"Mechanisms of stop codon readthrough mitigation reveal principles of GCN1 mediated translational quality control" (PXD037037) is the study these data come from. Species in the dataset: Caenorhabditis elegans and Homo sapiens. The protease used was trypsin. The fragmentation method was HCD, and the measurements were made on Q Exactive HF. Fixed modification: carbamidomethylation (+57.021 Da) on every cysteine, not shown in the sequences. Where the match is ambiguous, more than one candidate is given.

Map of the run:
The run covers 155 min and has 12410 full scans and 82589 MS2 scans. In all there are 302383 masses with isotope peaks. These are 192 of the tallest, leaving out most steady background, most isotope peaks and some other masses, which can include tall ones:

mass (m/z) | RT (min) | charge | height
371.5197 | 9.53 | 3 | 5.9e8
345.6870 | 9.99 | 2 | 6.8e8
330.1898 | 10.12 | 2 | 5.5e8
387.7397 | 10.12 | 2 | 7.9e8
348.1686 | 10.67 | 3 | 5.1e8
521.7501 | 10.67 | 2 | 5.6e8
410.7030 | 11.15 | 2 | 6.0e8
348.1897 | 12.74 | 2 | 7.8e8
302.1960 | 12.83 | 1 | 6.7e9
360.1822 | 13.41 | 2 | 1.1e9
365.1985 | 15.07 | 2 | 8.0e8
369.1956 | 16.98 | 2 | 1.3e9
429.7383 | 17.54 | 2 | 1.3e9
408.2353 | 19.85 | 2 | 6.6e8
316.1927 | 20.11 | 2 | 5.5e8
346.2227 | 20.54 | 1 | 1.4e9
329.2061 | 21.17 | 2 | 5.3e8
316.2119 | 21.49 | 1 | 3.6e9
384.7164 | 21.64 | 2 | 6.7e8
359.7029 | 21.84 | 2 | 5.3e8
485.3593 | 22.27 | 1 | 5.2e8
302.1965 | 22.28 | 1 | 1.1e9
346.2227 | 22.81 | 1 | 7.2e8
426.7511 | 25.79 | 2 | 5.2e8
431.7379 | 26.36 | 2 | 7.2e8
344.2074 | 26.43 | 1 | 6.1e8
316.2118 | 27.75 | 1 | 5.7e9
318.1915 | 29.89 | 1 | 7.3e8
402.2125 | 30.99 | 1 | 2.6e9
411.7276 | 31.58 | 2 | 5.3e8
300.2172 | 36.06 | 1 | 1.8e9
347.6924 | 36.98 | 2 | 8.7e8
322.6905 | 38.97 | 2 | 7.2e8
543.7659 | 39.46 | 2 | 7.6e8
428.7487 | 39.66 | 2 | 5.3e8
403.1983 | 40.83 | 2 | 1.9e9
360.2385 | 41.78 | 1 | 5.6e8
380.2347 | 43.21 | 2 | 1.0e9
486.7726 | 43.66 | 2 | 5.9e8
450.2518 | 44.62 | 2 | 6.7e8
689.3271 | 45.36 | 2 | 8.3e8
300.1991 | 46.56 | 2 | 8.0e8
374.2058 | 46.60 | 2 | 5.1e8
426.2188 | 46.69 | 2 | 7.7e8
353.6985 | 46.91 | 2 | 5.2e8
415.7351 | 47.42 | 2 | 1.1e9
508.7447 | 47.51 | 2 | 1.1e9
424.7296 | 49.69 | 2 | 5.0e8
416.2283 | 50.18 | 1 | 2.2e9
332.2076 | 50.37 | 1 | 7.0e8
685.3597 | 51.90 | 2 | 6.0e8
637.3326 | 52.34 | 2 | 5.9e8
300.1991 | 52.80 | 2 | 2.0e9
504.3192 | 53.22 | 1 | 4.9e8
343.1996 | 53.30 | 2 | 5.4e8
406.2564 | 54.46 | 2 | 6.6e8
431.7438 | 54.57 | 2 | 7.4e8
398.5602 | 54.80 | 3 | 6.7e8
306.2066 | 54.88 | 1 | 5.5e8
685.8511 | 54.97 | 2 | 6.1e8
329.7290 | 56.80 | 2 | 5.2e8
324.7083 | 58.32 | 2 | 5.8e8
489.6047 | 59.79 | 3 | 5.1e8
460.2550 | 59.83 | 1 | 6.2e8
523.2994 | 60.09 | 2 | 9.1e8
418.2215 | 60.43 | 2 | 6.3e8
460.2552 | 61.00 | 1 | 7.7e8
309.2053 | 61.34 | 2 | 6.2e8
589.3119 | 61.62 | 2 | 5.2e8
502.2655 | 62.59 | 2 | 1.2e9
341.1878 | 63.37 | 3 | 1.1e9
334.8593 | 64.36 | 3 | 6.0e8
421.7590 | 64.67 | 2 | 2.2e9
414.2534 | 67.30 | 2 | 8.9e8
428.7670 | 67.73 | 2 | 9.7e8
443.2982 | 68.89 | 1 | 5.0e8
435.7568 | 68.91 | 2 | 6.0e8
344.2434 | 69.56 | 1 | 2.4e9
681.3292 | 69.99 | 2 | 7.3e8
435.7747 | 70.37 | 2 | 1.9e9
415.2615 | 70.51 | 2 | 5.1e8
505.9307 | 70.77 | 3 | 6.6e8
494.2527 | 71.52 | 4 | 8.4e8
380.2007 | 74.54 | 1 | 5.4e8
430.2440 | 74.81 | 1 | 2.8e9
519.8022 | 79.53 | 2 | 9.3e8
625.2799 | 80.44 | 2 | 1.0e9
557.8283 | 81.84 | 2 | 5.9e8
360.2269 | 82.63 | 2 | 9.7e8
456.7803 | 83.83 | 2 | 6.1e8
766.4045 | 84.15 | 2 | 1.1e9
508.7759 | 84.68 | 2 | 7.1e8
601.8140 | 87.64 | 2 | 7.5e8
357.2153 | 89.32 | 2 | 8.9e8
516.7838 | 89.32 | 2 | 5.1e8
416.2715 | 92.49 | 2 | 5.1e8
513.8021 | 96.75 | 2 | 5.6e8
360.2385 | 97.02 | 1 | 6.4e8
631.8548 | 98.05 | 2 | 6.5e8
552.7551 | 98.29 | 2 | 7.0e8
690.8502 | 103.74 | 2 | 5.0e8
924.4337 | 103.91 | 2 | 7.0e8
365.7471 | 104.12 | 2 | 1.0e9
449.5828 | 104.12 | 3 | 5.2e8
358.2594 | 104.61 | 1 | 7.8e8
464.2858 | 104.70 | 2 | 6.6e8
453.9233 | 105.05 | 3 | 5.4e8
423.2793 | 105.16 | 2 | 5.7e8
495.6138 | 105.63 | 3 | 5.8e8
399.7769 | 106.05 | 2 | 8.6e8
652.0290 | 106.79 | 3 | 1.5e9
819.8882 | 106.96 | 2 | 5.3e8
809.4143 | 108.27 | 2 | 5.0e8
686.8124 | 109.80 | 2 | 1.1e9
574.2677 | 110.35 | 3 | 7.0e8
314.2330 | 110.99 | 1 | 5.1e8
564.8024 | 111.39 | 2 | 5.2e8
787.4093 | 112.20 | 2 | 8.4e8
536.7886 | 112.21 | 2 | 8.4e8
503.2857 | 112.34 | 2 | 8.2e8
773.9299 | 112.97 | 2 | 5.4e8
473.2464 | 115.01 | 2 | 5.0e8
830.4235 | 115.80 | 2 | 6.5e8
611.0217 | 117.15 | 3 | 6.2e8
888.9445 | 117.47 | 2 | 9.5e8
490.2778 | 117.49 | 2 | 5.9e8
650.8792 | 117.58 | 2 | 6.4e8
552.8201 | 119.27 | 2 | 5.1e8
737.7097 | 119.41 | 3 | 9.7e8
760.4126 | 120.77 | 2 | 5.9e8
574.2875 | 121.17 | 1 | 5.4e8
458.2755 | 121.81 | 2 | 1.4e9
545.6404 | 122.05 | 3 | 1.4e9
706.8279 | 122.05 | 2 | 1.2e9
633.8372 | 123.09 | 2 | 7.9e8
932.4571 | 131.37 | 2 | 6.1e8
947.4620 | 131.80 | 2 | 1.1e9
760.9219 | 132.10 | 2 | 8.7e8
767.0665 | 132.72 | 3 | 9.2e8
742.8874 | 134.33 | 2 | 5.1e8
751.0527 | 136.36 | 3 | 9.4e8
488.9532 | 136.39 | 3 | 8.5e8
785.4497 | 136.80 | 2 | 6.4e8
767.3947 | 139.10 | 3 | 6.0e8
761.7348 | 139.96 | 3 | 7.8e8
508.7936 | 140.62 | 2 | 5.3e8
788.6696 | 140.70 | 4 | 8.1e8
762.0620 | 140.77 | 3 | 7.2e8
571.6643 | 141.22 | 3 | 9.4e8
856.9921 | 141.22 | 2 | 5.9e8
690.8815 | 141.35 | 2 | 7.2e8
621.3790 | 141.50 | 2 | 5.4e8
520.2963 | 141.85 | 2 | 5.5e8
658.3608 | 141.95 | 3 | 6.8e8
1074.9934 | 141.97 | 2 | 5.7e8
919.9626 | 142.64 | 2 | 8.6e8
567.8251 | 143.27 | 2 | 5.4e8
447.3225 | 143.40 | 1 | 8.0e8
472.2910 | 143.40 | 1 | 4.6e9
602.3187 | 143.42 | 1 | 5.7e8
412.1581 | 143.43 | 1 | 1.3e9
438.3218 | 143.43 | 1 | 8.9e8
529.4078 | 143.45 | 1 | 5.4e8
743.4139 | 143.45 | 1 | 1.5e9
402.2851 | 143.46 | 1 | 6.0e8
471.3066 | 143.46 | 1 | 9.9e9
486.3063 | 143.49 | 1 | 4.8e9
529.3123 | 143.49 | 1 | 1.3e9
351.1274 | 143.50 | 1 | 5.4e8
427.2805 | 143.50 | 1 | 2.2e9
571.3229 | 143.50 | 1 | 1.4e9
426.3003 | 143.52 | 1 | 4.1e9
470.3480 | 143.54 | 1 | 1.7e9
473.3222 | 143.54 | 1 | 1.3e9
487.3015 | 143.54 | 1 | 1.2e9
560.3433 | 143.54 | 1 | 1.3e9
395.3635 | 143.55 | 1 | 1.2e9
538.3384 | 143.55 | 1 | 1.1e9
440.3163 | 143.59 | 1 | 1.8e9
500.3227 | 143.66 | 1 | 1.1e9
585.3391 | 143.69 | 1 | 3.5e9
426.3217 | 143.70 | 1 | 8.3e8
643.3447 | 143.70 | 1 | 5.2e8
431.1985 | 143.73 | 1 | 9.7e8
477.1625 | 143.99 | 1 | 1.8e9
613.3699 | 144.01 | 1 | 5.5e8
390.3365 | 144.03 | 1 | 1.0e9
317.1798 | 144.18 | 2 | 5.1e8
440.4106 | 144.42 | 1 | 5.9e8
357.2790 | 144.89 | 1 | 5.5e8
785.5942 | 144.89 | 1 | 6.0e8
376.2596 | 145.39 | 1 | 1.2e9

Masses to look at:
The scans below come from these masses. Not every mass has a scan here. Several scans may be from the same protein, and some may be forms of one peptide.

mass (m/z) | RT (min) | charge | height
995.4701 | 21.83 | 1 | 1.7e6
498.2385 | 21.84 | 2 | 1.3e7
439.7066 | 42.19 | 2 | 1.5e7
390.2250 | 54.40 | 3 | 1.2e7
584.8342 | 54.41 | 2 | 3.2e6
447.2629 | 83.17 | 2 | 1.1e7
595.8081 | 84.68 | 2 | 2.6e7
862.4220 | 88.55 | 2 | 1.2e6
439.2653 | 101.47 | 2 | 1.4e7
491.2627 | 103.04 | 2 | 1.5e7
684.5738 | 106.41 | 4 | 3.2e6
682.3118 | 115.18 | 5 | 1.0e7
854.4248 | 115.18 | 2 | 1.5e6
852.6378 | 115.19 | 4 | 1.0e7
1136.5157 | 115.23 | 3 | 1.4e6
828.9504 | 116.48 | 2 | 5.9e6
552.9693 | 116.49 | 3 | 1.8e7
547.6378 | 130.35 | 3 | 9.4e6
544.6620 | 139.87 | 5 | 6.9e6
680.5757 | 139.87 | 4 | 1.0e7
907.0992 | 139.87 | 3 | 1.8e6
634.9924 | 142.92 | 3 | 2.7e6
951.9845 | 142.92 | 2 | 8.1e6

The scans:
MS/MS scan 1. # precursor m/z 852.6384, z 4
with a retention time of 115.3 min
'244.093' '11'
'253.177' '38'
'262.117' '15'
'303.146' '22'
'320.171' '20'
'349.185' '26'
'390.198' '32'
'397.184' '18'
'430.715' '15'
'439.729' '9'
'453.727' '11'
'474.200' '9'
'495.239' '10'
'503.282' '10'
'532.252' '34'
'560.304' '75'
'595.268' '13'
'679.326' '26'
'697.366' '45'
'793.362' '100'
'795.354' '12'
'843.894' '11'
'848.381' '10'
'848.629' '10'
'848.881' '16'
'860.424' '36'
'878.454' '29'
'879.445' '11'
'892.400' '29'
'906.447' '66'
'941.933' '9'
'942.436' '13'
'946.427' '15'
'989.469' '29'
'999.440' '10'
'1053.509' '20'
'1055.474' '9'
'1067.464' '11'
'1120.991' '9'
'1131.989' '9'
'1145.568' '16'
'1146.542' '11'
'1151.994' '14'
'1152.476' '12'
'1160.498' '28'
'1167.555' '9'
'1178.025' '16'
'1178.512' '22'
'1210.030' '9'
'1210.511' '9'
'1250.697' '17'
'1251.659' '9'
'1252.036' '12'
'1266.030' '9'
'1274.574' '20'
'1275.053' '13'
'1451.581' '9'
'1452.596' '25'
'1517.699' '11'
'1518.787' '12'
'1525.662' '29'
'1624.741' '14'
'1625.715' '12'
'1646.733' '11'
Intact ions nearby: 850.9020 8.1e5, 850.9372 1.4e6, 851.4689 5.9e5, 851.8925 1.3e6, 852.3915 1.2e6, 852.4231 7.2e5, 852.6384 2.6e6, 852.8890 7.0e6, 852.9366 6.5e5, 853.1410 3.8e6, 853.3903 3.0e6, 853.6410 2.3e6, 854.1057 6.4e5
Peptide call: YRPDFNIFNNEDVHENEEGVEYHGIGGEK
Confidence: secure
Annotation:
* 244.093 = int NE
* 262.117 = int FN
* 303.146 = b2-NH3+
* 320.171 = b2+
* 349.185 = y7++
* 390.198 = y4+
* 397.184 = b6++
* 430.715 = y8++
* 453.727 = b7++
* 474.200 = int PDFN
* 495.239 = y9++
* 503.282 = y5+
* 532.252 = b4+
* 560.304 = y6+
* 595.268 = y16+++
* 679.326 = b5+
* 697.366 = y7+
* 793.362 = b6+
* 848.381 = precursor-NH3++++
* 848.629 = precursor-NH3++++ isotope
* 848.881 = precursor-NH3++++ 2nd isotope
* 860.424 = y8+
* 878.454 = a7+
* 892.400 = y16++
* 906.447 = b7+
* 941.933 = y17++
* 942.436 = y17++ isotope
* 989.469 = y9+
* 999.440 = y18++
* 1053.509 = b8+
* 1067.464 = b17++
* 1120.991 = y20++
* 1131.989 = b18++
* 1145.568 = y11+
* 1151.994 = b19-NH3++
* 1160.498 = b19++
* 1167.555 = b9+
* 1178.025 = y21++
* 1210.030 = b20++
* 1266.030 = b21-NH3++
* 1517.699 = y14+
* 1525.662 = b12+
* 1624.741 = b13+
* 1646.733 = y15+

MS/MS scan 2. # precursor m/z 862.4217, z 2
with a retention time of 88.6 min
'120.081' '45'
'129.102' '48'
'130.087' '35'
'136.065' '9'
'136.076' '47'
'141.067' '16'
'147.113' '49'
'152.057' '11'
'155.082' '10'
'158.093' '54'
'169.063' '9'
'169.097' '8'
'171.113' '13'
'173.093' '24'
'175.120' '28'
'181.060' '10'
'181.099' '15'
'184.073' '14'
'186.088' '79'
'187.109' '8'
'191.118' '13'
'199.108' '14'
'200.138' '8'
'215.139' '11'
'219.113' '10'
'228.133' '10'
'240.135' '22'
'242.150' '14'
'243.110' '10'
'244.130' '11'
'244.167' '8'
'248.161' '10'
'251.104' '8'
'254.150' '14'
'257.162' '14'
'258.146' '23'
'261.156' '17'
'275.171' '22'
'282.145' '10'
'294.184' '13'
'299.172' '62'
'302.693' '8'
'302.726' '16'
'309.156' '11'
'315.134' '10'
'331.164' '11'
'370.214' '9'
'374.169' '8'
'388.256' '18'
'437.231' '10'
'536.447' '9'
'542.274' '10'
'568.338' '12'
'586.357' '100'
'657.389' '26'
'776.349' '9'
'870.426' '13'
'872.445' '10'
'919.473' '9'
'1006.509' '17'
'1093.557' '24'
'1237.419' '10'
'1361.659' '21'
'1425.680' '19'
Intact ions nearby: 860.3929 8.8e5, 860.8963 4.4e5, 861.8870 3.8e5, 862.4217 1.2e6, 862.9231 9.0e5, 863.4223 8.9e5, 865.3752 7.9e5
Peptide call: NAIGQM(ox)SSDFAPTLQK
Confidence: secure
Annotation:
* 120.081 = immonium F
* 129.102 = y1-H2O+
* 130.087 = y1-NH3+
* 147.113 = y1+
* 158.093 = a2+
* 169.063 = b2-NH3+
* 169.097 = int AP
* 171.113 = int IG
* 181.099 = int PT-H2O
* 186.088 = b2+
* 191.118 = int FA-CO
* 199.108 = int PT
* 215.139 = int TL
* 219.113 = int FA
* 242.150 = int LQ
* 257.162 = y2-H2O+
* 258.146 = y2-NH3+
* 275.171 = y2+
* 282.145 = b3-NH3+
* 299.172 = b3+
* 388.256 = y3+
* 568.338 = y5-H2O+
* 586.357 = y5+
* 657.389 = y6+
* 1006.509 = y9+
* 1093.557 = y10+
* 1425.680 = y13+

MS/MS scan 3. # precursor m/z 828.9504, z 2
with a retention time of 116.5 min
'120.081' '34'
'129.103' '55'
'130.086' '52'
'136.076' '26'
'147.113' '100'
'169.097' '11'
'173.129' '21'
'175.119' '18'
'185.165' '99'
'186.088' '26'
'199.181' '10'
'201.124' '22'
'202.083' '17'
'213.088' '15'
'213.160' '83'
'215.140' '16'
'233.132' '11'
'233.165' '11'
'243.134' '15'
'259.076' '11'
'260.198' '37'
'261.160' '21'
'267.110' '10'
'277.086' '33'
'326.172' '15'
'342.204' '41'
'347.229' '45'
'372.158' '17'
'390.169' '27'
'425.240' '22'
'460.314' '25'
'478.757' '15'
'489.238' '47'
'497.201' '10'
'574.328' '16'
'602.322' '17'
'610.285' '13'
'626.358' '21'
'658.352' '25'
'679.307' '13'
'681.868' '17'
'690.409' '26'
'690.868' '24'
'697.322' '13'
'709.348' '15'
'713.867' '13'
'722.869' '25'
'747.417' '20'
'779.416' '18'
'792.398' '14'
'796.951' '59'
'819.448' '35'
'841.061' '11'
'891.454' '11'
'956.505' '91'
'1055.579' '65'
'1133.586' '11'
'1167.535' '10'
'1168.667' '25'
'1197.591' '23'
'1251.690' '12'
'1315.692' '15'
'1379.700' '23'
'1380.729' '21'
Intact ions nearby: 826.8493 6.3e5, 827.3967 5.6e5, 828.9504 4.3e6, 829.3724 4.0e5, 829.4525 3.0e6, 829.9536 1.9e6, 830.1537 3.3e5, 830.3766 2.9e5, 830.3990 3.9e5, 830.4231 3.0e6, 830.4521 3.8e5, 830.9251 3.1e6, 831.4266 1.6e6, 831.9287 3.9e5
Peptide call: VLEM(ox)IVHETELSIK
Confidence: secure
Annotation:
* 129.103 = y1-H2O+
* 130.086 = y1-NH3+
* 147.113 = y1+
* 173.129 = int LS-CO
* 185.165 = a2+
* 201.124 = int LS
* 213.160 = b2+
* 215.140 = int LE-CO
* 243.134 = int LE
* 259.076 = int EM(ox)-H2O
* 260.198 = y2+
* 267.110 = int HE
* 277.086 = int EM(ox)
* 342.204 = b3+
* 347.229 = y3+
* 372.158 = int LEM(ox)-H2O
* 390.169 = int LEM(ox)
* 425.240 = b4-CH4SO+
* 460.314 = y4+
* 478.757 = y8++
* 489.238 = b4+
* 497.201 = int HETE
* 574.328 = a5+
* 602.322 = b5+
* 658.352 = y11++
* 690.409 = y6+
* 713.867 = y12-H2O++
* 722.869 = y12++
* 747.417 = y13-CH4SO++
* 779.416 = y13++
* 796.951 = precursor-CH4SO++
* 819.448 = y7+
* 956.505 = y8+
* 1055.579 = y9+
* 1133.586 = b10-CH4SO+
* 1168.667 = y10+
* 1197.591 = b10+
* 1251.690 = y11-CH4SO+
* 1315.692 = y11+
* 1379.700 = b12-H2O+

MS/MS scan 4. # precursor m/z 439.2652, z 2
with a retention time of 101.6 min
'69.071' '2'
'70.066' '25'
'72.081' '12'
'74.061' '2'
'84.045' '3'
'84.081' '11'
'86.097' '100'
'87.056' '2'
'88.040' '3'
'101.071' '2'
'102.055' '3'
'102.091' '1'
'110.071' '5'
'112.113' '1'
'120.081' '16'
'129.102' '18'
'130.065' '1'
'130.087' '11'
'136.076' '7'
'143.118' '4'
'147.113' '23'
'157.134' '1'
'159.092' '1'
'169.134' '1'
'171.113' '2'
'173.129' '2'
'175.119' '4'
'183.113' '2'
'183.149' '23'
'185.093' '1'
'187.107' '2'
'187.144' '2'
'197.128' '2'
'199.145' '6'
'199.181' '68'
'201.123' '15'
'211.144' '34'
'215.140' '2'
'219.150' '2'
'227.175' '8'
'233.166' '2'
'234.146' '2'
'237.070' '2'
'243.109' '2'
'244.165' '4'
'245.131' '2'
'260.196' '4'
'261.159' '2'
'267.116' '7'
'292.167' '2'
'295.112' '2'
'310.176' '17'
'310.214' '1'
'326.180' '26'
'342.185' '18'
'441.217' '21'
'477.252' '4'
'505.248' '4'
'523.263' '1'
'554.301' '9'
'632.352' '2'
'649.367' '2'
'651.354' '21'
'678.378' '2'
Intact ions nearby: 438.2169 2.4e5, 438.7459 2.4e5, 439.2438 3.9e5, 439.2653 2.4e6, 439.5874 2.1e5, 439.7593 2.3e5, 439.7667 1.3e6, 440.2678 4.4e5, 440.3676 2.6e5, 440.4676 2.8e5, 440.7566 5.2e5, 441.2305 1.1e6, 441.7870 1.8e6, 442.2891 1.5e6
Peptide call: LIPIMYK
Confidence: probable
Annotation:
* 70.066 = immonium P
* 84.081 = immonium K-NH3
* 86.097 = immonium L/I
* 129.102 = y1-H2O+
* 130.087 = y1-NH3+
* 136.076 = immonium Y
* 147.113 = y1+
* 183.149 = int IP-CO
* 199.181 = a2+
* 211.144 = int IP
* 227.175 = b2+
* 245.131 = int IM
* 267.116 = int MY-CO
* 292.167 = y2-H2O+
* 295.112 = int MY
* 310.176 = y2+
* 326.180 = y5++
* 342.185 = int PIM
* 441.217 = y3+
* 505.248 = int PIMY
* 554.301 = y4+
* 651.354 = y5+

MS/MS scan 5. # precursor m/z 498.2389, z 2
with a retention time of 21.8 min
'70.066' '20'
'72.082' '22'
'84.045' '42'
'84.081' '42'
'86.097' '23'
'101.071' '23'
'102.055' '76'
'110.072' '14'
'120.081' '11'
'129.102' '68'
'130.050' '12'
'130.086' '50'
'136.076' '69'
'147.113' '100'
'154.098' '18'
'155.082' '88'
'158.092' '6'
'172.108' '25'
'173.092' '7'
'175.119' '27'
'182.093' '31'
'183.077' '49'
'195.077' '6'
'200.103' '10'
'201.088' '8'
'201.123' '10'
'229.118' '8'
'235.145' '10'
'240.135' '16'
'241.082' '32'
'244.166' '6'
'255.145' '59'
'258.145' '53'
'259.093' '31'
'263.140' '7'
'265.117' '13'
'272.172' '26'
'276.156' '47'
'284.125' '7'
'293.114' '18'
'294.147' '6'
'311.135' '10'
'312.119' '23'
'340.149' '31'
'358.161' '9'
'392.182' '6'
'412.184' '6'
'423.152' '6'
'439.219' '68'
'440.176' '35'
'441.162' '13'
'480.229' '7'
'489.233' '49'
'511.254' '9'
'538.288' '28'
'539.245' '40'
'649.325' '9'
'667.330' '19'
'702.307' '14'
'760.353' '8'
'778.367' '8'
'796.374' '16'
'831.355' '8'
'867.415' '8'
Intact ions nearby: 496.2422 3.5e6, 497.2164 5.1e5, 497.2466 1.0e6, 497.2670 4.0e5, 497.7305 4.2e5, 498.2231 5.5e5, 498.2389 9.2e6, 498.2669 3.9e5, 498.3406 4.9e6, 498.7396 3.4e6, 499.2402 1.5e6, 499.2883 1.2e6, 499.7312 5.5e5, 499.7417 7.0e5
Peptide call: QAEEVYEK
Confidence: secure
Annotation:
* 72.082 = immonium V
* 84.045 = immonium E-H2O
* 84.081 = immonium K-NH3
* 101.071 = a1+
* 102.055 = immonium E
* 129.102 = y1-H2O+
* 130.086 = y1-NH3+
* 136.076 = immonium Y
* 147.113 = y1+
* 172.108 = a2+
* 173.092 = int AE-CO
* 182.093 = b2-H2O+
* 183.077 = b2-NH3+
* 200.103 = b2+
* 201.088 = int AE
* 201.123 = int EV-CO
* 229.118 = int EV
* 235.145 = int VY-CO
* 241.082 = int EE-H2O
* 258.145 = y2-H2O+
* 259.093 = int EE
* 263.140 = int VY
* 265.117 = int YE-CO
* 276.156 = y2+
* 293.114 = int YE
* 311.135 = b3-H2O+
* 312.119 = b3-NH3+
* 340.149 = int EEV-H2O
* 358.161 = int EEV
* 392.182 = int EVY
* 439.219 = y3+
* 440.176 = b4-H2O+
* 441.162 = b4-NH3+
* 489.233 = precursor-H2O++
* 538.288 = y4+
* 539.245 = b5-H2O+
* 649.325 = y5-H2O+
* 667.330 = y5+
* 702.307 = b6-H2O+
* 778.367 = y6-H2O+
* 796.374 = y6+
* 831.355 = b7-H2O+
* 867.415 = y7+

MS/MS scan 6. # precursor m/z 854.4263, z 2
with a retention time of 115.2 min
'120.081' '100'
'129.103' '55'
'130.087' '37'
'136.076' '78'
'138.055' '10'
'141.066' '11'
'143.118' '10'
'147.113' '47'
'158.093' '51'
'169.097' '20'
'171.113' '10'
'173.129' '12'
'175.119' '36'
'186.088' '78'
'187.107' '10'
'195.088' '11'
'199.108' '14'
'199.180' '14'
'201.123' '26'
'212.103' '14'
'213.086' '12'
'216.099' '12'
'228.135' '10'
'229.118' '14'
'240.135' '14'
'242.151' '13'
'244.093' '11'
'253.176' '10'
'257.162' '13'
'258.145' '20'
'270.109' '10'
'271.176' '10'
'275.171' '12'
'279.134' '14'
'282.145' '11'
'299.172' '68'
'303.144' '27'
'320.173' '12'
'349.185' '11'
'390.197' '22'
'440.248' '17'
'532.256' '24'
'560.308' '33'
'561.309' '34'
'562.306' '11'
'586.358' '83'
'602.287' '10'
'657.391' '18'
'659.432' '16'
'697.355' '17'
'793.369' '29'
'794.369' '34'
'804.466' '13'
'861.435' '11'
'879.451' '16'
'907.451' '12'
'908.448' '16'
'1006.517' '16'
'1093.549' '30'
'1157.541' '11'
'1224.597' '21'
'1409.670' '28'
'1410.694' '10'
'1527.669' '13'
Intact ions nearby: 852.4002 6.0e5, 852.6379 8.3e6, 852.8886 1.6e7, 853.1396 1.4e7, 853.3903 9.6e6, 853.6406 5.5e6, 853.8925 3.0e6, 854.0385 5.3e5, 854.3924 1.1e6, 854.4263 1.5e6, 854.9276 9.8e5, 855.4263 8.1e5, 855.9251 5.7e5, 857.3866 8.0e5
Compared with scan 2, the neutral mass is about 15.99 Da lighter. The peaks in common include scan 2's b2+, b3+, y1+, y2+, y5+, y6+, y9+ and y10+. Shifted by that mass: that scan's y13+ to 1409.670.
Peptide call: NAIGQMSSDFAPTLQK
Confidence: secure
Annotation:
* 120.081 = immonium F
* 129.103 = y1-H2O+
* 130.087 = y1-NH3+
* 143.118 = int IG-CO
* 147.113 = y1+
* 158.093 = a2+
* 169.097 = int AP
* 171.113 = int IG
* 186.088 = b2+
* 199.108 = int PT
* 242.151 = int LQ
* 257.162 = y2-H2O+
* 258.145 = y2-NH3+
* 271.176 = a3+
* 275.171 = y2+
* 282.145 = b3-NH3+
* 299.172 = b3+
* 440.248 = int PTLQ
* 586.358 = y5+
* 657.391 = y6+
* 804.466 = y7+
* 1006.517 = y9+
* 1093.549 = y10+
* 1224.597 = y11+
* 1409.670 = y13+

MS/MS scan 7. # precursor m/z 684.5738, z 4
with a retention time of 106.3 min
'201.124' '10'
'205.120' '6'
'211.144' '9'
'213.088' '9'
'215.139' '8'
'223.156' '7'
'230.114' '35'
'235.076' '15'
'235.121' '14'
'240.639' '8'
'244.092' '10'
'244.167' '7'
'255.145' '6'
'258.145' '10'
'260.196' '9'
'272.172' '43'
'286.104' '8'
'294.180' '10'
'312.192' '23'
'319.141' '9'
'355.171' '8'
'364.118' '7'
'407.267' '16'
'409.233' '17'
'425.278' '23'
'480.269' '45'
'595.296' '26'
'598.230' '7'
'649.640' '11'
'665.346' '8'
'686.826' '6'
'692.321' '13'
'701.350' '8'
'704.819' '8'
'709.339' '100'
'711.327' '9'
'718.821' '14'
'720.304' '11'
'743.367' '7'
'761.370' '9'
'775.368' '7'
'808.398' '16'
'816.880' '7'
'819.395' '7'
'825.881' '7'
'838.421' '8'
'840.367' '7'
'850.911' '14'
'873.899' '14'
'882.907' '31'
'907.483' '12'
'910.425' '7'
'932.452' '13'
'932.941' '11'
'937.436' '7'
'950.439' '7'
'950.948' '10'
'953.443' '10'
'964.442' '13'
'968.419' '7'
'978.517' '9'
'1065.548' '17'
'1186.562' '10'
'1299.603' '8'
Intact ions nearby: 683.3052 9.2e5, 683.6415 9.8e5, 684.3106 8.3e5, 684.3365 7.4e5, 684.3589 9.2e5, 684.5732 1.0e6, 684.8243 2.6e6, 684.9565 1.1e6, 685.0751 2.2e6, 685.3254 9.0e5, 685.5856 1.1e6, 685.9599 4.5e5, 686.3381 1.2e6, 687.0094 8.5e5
Peptide call: SM(ox)EPHIEQIM(ox)AHITNYVNDAHPR
Confidence: secure
Annotation:
* 205.120 = y3++
* 215.139 = int IT
* 235.076 = b2+
* 235.121 = int PH
* 240.639 = y4++
* 255.145 = y2-NH3+
* 272.172 = y2+
* 355.171 = y6++
* 364.118 = b3+
* 409.233 = y3+
* 480.269 = y4+
* 595.296 = y5+
* 598.230 = b5+
* 692.321 = y6-NH3+
* 709.339 = y6+
* 718.821 = b12++
* 775.368 = b13++
* 808.398 = y7+
* 816.880 = b14-H2O++
* 825.881 = b14++
* 840.367 = b7+
* 873.899 = b15-H2O++
* 882.907 = b15++
* 964.442 = b16++
* 968.419 = b8+
* 1186.562 = y10+

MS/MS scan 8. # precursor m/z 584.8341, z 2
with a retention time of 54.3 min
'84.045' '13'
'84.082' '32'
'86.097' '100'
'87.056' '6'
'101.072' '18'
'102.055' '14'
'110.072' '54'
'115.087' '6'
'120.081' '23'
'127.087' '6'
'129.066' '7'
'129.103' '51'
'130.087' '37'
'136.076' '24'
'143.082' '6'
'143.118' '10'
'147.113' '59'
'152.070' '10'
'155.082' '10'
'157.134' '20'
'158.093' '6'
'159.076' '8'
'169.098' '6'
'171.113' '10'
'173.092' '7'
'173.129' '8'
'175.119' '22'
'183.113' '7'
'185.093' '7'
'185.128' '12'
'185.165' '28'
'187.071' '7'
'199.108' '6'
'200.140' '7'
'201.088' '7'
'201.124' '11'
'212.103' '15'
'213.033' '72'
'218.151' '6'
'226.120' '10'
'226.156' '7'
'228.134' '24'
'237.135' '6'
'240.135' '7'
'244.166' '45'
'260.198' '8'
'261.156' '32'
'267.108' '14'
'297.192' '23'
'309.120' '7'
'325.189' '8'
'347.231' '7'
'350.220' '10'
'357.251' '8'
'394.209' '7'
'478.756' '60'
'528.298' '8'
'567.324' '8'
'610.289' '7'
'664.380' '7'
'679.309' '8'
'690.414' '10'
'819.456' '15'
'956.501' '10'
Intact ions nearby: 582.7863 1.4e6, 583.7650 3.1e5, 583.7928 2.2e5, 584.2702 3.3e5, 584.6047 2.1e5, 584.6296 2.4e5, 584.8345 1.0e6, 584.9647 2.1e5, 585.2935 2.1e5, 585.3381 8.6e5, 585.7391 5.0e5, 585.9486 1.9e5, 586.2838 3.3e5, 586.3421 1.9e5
Compared with scan 3, this peptide measures about 488.23 Da lighter. Shared peaks include that scan's y1+, y2+, y3+, y6+, y7+, y8+ and y8++.
Peptide call: IVHETELSIK
Confidence: secure
Annotation:
* 84.045 = immonium E-H2O
* 84.082 = immonium K-NH3
* 86.097 = immonium L/I
* 102.055 = immonium E
* 110.072 = immonium H
* 129.103 = y1-H2O+
* 130.087 = y1-NH3+
* 147.113 = y1+
* 185.165 = a2+
* 260.198 = y2+
* 347.231 = y3+
* 350.220 = b3+
* 478.756 = y8++
* 528.298 = y9++
* 690.414 = y6+
* 819.456 = y7+
* 956.501 = y8+

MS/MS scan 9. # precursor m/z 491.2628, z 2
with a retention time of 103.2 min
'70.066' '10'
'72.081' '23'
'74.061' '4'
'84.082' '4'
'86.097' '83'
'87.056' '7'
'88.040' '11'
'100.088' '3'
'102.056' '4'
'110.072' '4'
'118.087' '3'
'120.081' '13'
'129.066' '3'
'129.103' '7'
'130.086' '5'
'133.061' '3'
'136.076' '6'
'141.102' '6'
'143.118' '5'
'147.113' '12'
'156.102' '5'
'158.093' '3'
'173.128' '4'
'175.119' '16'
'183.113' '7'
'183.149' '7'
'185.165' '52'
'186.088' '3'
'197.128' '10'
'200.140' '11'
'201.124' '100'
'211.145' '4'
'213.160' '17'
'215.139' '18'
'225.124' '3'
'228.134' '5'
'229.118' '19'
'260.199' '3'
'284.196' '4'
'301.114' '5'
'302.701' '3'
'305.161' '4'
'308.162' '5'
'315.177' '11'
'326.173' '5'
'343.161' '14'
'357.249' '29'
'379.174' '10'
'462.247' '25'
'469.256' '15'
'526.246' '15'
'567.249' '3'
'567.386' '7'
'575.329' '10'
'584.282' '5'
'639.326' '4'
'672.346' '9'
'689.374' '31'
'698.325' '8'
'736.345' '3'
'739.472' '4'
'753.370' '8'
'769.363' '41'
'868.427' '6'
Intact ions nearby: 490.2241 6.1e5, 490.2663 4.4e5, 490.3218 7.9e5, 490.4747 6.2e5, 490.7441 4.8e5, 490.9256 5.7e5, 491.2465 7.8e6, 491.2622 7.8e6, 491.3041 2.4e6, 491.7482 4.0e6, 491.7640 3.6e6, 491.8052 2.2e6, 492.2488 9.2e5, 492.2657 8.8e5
Peptide call: LVANDFFR
Confidence: secure
Annotation:
* 72.081 = immonium V
* 86.097 = immonium L/I
* 87.056 = immonium N
* 88.040 = immonium D
* 120.081 = immonium F
* 158.093 = y1-NH3+
* 175.119 = y1+
* 185.165 = a2+
* 213.160 = b2+
* 284.196 = b3+
* 301.114 = int AND
* 305.161 = y2-NH3+
* 469.256 = y3+
* 584.282 = y4+
* 698.325 = y5+
* 769.363 = y6+
* 868.427 = y7+

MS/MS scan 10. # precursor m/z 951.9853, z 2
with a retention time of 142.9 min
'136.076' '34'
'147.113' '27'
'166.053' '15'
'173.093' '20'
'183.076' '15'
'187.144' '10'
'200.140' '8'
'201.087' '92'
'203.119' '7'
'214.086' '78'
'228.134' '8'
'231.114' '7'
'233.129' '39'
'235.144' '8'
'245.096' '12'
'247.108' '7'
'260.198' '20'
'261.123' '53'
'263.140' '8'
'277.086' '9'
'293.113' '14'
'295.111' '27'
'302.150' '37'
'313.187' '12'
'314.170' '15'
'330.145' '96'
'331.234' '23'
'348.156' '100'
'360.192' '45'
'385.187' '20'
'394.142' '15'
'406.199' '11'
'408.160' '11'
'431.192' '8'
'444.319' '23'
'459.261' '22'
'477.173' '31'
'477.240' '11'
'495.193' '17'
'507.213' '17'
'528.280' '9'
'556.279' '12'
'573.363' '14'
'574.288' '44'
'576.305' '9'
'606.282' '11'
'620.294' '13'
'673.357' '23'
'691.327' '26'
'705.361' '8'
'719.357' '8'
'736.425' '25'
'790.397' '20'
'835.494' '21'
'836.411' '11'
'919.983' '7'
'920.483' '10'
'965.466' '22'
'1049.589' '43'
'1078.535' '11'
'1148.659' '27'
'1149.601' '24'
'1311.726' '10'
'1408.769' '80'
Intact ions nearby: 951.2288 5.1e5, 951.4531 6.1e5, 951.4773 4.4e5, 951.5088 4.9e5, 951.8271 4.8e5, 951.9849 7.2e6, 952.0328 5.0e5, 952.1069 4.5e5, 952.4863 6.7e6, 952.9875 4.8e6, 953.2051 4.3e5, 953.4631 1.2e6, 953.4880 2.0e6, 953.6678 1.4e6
Peptide call: EAFM(ox)PYVVDVYELAIK
Confidence: secure
Annotation:
* 136.076 = immonium Y
* 147.113 = y1+
* 173.093 = a2+
* 183.076 = b2-H2O+
* 201.087 = b2+
* 233.129 = int PY-CO
* 235.144 = int YV-CO
* 245.096 = int M(ox)P
* 260.198 = y2+
* 261.123 = int PY
* 263.140 = int YV
* 293.113 = int YE
* 295.111 = int FM(ox)
* 314.170 = int VVD
* 330.145 = b3-H2O+
* 331.234 = y3+
* 348.156 = b3+
* 360.192 = int PYV
* 406.199 = int YEL
* 408.160 = int M(ox)PY
* 431.192 = b4-CH4SO+
* 444.319 = y4+
* 459.261 = int PYVV
* 495.193 = b4+
* 507.213 = int DVYE
* 573.363 = y5+
* 574.288 = int PYVVD
* 673.357 = int PYVVDV
* 736.425 = y6+
* 835.494 = y7+
* 919.983 = precursor-CH4SO++
* 920.483 = precursor-CH4SO++ isotope
* 1049.589 = y9+
* 1148.659 = y10+
* 1311.726 = y11+
* 1408.769 = y12+

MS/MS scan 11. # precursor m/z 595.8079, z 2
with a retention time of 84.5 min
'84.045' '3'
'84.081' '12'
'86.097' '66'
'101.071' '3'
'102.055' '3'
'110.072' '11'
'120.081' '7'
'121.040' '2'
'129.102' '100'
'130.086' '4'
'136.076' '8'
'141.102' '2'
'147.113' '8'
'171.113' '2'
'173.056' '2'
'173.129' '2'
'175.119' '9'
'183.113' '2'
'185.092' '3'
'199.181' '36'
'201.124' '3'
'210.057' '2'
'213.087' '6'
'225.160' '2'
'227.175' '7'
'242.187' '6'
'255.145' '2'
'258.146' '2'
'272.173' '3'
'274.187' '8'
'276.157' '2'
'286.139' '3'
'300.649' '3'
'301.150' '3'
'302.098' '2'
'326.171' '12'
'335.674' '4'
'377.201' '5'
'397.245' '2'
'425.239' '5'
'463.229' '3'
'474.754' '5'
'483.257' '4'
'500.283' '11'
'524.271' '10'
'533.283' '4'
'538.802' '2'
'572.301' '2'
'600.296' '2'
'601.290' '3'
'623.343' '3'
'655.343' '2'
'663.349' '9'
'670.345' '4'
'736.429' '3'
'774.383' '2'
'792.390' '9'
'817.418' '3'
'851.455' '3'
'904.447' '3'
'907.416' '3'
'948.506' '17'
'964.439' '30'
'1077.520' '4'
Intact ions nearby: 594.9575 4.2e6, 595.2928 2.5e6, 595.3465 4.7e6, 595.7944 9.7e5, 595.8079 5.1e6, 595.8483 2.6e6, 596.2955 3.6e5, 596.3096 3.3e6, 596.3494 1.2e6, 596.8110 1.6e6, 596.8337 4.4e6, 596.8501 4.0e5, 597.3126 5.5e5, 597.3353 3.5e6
Peptide call: LLGDEYPEVR
Confidence: secure
Annotation:
* 84.045 = immonium E-H2O
* 86.097 = immonium L/I
* 102.055 = immonium E
* 136.076 = immonium Y
* 171.113 = int LG
* 173.056 = int GD
* 175.119 = y1+
* 199.181 = a2+
* 227.175 = b2+
* 274.187 = y2+
* 286.139 = int LGD
* 302.098 = int GDE
* 326.171 = int PEV
* 483.257 = y4-NH3+
* 500.283 = y4+
* 663.349 = y5+
* 774.383 = y6-H2O+
* 792.390 = y6+
* 907.416 = y7+
* 964.439 = y8+
* 1077.520 = y9+

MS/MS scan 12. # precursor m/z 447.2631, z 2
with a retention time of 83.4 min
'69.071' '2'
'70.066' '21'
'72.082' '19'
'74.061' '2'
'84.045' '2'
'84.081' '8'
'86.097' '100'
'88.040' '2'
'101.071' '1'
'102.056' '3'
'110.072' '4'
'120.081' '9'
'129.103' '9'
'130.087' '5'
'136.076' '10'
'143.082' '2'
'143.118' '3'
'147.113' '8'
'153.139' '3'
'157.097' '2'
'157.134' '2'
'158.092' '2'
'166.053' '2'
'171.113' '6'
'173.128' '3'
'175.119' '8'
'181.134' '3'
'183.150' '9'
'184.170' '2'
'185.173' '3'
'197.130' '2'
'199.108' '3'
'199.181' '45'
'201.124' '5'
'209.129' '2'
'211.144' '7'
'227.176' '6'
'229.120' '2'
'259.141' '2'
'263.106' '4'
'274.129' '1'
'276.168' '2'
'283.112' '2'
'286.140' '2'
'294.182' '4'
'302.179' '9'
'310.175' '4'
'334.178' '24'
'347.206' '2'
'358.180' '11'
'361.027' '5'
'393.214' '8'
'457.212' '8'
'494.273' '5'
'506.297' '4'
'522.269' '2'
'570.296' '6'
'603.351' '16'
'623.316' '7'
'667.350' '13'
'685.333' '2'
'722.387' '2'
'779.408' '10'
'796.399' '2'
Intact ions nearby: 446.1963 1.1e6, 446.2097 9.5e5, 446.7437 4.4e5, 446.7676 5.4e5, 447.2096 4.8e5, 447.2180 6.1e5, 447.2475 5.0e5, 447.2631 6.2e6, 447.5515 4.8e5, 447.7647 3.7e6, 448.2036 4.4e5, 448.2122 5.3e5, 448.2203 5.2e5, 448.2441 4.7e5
Compared with scan 4, this peptide measures about 16.00 Da heavier. Recurring here: scan 4's b2+, y1+ and y2+. Moved by the same mass, divided by the ion's charge: scan 4's y3+ to 457.212, y4+ to 570.296, y5+ to 667.350, y5++ to 334.178.
Peptide call: LIPIM(ox)YK
Confidence: secure
Annotation:
* 70.066 = immonium P
* 84.081 = immonium K-NH3
* 86.097 = immonium L/I
* 129.103 = y1-H2O+
* 130.087 = y1-NH3+
* 136.076 = immonium Y
* 147.113 = y1+
* 183.150 = int IP-CO
* 199.181 = a2+
* 211.144 = int IP
* 227.176 = b2+
* 302.179 = y5-CH4SO++
* 310.175 = y2+
* 334.178 = y5++
* 358.180 = int PIM(ox)
* 393.214 = y3-CH4SO+
* 457.212 = y3+
* 506.297 = y4-CH4SO+
* 570.296 = y4+
* 603.351 = y5-CH4SO+
* 667.350 = y5+

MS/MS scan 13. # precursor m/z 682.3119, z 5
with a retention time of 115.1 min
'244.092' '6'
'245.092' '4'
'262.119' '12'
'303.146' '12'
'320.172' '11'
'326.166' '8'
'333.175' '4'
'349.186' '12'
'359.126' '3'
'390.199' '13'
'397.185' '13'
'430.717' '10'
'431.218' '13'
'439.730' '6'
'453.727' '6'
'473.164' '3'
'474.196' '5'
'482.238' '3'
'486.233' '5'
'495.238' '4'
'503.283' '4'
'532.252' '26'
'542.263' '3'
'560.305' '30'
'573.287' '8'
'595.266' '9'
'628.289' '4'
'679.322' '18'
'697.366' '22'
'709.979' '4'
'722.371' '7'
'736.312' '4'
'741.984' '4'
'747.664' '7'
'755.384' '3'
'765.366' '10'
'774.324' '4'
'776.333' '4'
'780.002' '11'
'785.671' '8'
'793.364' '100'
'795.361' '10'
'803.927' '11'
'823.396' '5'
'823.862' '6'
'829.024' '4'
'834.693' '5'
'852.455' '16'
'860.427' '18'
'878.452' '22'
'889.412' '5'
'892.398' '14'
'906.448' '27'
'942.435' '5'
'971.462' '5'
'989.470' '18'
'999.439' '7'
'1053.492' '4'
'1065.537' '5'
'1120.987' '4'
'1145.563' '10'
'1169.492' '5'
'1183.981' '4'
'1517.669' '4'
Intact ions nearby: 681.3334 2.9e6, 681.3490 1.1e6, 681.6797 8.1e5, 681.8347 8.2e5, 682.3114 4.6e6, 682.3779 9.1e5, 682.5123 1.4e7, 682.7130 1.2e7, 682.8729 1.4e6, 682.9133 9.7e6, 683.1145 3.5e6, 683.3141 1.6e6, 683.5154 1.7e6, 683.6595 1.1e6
The same neutral mass as scan 1, at another charge and at about the same time. Recurring here: that scan's y8++, y9+, y9++, y11+, y16++, y16+++, y18++ and y20++.
Peptide call: YRPDFNIFNNEDVHENEEGVEYHGIGGEK
Confidence: secure
Annotation:
* 244.092 = int NE
* 262.119 = int FN
* 303.146 = b2-NH3+
* 320.172 = b2+
* 333.175 = y3+
* 349.186 = y7++
* 390.199 = y4+
* 397.185 = b6++
* 430.717 = y8++
* 453.727 = b7++
* 473.164 = int NNED
* 474.196 = int PDFN
* 486.233 = y9-H2O++
* 495.238 = y9++
* 503.283 = y5+
* 532.252 = b4+
* 560.305 = y6+
* 573.287 = y11++
* 595.266 = y16+++
* 628.289 = y17+++
* 679.322 = b5+
* 697.366 = y7+
* 747.664 = y20+++
* 765.366 = a6+
* 776.333 = b6-NH3+
* 785.671 = y21+++
* 793.364 = b6+
* 823.862 = y15++
* 834.693 = y22+++
* 860.427 = y8+
* 878.452 = a7+
* 889.412 = b7-NH3+
* 892.398 = y16++
* 906.448 = b7+
* 971.462 = y9-H2O+
* 989.470 = y9+
* 999.439 = y18++
* 1120.987 = y20++
* 1145.563 = y11+
* 1169.492 = y21-NH3++

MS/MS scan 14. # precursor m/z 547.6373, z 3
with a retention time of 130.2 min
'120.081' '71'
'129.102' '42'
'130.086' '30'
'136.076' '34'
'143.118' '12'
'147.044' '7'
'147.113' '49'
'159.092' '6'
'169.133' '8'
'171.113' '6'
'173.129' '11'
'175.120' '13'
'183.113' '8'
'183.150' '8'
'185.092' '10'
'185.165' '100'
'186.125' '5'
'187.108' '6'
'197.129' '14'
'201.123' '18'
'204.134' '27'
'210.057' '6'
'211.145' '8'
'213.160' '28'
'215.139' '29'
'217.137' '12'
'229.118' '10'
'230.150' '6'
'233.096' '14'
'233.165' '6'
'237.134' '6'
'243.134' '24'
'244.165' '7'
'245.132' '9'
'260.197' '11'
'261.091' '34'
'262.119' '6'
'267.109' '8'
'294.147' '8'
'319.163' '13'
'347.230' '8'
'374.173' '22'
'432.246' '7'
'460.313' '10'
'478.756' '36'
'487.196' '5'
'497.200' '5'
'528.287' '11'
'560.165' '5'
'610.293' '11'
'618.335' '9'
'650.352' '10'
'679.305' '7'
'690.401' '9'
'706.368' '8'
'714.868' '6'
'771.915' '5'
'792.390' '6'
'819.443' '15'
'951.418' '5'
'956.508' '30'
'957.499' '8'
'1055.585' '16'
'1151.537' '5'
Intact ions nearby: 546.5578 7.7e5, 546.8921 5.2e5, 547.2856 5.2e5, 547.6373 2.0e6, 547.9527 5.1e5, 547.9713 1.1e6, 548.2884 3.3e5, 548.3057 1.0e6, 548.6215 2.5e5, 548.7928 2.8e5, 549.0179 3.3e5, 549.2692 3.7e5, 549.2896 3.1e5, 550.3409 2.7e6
Relative to scan 3, this peptide measures about 16.00 Da lighter. Shared peaks include scan 3's y2+, y3+, y4+, y6+, y7+, y8+, y8++ and y9+. Shifted by that mass, divided by the ion's charge: that scan's y11++ to 650.352, y12++ to 714.868.
Peptide call: VLEMIVHETELSIK
Confidence: secure
Annotation:
* 129.102 = y1-H2O+
* 130.086 = y1-NH3+
* 147.113 = y1+
* 185.165 = a2+
* 213.160 = b2+
* 260.197 = y2+
* 347.230 = y3+
* 374.173 = int LEM
* 460.313 = y4+
* 478.756 = y8++
* 497.200 = int HETE
* 528.287 = y9++
* 650.352 = y11++
* 690.401 = y6+
* 706.368 = y12-NH3++
* 714.868 = y12++
* 819.443 = y7+
* 956.508 = y8+
* 1055.585 = y9+

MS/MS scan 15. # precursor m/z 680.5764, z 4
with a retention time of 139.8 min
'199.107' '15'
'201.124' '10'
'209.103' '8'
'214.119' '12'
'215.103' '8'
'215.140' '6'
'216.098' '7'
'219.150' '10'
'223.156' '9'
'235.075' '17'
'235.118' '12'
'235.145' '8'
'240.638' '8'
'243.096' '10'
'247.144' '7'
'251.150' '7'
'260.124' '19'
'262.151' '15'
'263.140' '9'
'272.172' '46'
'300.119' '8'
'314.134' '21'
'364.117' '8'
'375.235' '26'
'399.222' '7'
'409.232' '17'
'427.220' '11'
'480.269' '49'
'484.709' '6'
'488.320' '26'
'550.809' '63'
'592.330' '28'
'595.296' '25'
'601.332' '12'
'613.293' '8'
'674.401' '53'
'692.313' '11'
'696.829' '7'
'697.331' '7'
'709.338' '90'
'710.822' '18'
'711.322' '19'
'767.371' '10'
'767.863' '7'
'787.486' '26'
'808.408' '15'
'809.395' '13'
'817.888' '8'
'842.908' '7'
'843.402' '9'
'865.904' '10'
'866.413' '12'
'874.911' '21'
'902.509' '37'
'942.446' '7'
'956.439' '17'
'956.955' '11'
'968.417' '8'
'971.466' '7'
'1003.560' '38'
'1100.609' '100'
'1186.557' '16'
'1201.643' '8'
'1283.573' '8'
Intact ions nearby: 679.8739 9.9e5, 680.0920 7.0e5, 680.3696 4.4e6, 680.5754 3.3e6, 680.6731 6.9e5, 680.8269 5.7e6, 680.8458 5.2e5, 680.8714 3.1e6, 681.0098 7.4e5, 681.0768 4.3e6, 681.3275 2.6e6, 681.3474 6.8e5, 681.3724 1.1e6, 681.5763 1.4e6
Against scan 7, the neutral mass is about 15.99 Da lighter. The peaks in common include scan 7's y2+, y3+, y4+, y4++, y5+, y6+, y7+ and y10+. Moved by the same mass, divided by the ion's charge: that scan's b12++ to 710.822, b13++ to 767.371, b14++ to 817.888, b15++ to 874.911, b16++ to 956.439.
Peptide call: SM(ox)EPHIEQIMAHITNYVNDAHPR
Confidence: secure
Annotation:
* 235.075 = b2+
* 240.638 = y4++
* 272.172 = y2+
* 300.119 = b3-CH4SO+
* 364.117 = b3+
* 409.232 = y3+
* 480.269 = y4+
* 484.709 = b8++
* 595.296 = y5+
* 692.313 = y6-NH3+
* 709.338 = y6+
* 710.822 = b12++
* 711.322 = b6+
* 767.371 = b13++
* 808.408 = y7+
* 817.888 = b14++
* 865.904 = b15-H2O++
* 866.413 = b15-H2O++ isotope
* 874.911 = b15++
* 956.439 = b16++
* 968.417 = b8+
* 971.466 = y8+
* 1186.557 = y10+
* 1283.573 = b11+
Likely interfering peptide: SATPTDLWILSR/2 at m/z 680.37, with b3+ 260.124, y2+ 262.151, y3+ 375.235, y4+ 488.320, y5+ 674.401, y6+ 787.486, y7+ 902.509, y8+ 1003.560, y9+ 1100.609

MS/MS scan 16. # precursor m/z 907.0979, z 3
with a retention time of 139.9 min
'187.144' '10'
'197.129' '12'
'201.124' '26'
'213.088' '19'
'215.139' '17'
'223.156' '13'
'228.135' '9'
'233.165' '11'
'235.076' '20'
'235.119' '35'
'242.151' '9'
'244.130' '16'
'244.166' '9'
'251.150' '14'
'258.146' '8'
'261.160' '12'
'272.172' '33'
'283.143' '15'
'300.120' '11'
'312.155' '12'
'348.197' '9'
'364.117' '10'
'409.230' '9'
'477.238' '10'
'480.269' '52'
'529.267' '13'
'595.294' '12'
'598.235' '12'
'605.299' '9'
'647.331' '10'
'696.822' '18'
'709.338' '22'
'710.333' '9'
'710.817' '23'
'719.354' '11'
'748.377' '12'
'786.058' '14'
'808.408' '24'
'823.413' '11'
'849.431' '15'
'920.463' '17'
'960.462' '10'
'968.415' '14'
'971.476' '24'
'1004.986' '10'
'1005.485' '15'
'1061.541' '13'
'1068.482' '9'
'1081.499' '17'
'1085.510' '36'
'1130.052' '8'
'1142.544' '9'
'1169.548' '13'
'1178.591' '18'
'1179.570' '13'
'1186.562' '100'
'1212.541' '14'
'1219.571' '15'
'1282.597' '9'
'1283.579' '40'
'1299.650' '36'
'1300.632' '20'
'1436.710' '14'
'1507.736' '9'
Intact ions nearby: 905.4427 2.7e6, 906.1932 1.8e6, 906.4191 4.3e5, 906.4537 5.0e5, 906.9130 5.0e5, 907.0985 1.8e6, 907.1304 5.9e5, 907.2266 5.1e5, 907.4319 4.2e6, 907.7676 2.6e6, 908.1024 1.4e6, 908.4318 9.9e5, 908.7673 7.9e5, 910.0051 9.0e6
Same neutral mass as scan 15, in a different charge state and at about the same time. Recurring here: that scan's y2+, y3+, y4+, y5+, y6+, y7+, y8+ and y10+.
Peptide call: SM(ox)EPHIEQIMAHITNYVNDAHPR
Confidence: secure
Annotation:
* 187.144 = int IT-CO
* 197.129 = int IT-H2O
* 215.139 = int IT
* 223.156 = int HI-CO
* 235.076 = b2+
* 235.119 = int PH
* 242.151 = int QI
* 251.150 = int HI
* 272.172 = y2+
* 300.120 = b3-CH4SO+
* 364.117 = b3+
* 409.230 = y3+
* 477.238 = y8-H2O++
* 480.269 = y4+
* 595.294 = y5+
* 598.235 = b5+
* 709.338 = y6+
* 710.333 = y12-NH3++
* 710.817 = b12++
* 786.058 = y20+++
* 808.408 = y7+
* 968.415 = b8+
* 971.476 = y8+
* 1004.986 = y17++
* 1005.485 = y17++ isotope
* 1061.541 = y18++
* 1068.482 = y9-NH3+
* 1081.499 = b9+
* 1085.510 = y9+
* 1130.052 = y19++
* 1169.548 = y10-NH3+
* 1178.591 = y20++
* 1186.562 = y10+
* 1212.541 = b10+
* 1282.597 = y11-NH3+
* 1283.579 = b11+
* 1299.650 = y11+
* 1436.710 = y12+
* 1507.736 = y13+

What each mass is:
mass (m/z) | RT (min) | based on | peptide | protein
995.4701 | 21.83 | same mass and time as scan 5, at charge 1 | QAEEVYEK | imb-3
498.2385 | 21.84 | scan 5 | QAEEVYEK | imb-3
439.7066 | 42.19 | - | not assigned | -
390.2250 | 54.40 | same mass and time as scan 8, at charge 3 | IVHETELSIK | imb-3
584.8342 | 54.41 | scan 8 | IVHETELSIK | imb-3
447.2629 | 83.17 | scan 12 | LIPIM(ox)YK | imb-3
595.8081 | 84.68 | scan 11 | LLGDEYPEVR | imb-3
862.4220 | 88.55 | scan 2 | NAIGQM(ox)SSDFAPTLQK | imb-3
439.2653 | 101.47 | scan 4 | LIPIMYK | imb-3
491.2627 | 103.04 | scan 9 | LVANDFFR | slc-25a18.1
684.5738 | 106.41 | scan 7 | SM(ox)EPHIEQIM(ox)AHITNYVNDAHPR | imb-3
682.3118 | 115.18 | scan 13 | YRPDFNIFNNEDVHENEEGVEYHGIGGEK | imb-3
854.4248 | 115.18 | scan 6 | NAIGQMSSDFAPTLQK | imb-3
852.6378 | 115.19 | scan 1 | YRPDFNIFNNEDVHENEEGVEYHGIGGEK | imb-3
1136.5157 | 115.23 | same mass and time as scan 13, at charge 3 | YRPDFNIFNNEDVHENEEGVEYHGIGGEK | imb-3
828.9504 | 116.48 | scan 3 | VLEM(ox)IVHETELSIK | imb-3
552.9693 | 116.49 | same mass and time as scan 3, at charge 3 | VLEM(ox)IVHETELSIK | imb-3
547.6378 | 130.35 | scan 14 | VLEMIVHETELSIK | imb-3
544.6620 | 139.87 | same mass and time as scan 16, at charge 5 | SM(ox)EPHIEQIMAHITNYVNDAHPR | imb-3
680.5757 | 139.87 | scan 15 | SM(ox)EPHIEQIMAHITNYVNDAHPR | imb-3
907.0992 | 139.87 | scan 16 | SM(ox)EPHIEQIMAHITNYVNDAHPR | imb-3
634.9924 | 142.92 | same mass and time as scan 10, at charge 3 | EAFM(ox)PYVVDVYELAIK | imb-3
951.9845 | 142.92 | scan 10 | EAFM(ox)PYVVDVYELAIK | imb-3

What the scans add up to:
- Scans 1, 2, 3, 4, 5, 6, 7, 8, 10, 11, 12, 13, 14, 15 and 16: 9 peptides of Importin N-terminal domain-containing protein (imb-3, Q9N5V3). These scans cover residues 23-30, 88-101, 389-411, 418-433, 628-656, 684-699 and 895-911 of its 1092 residues.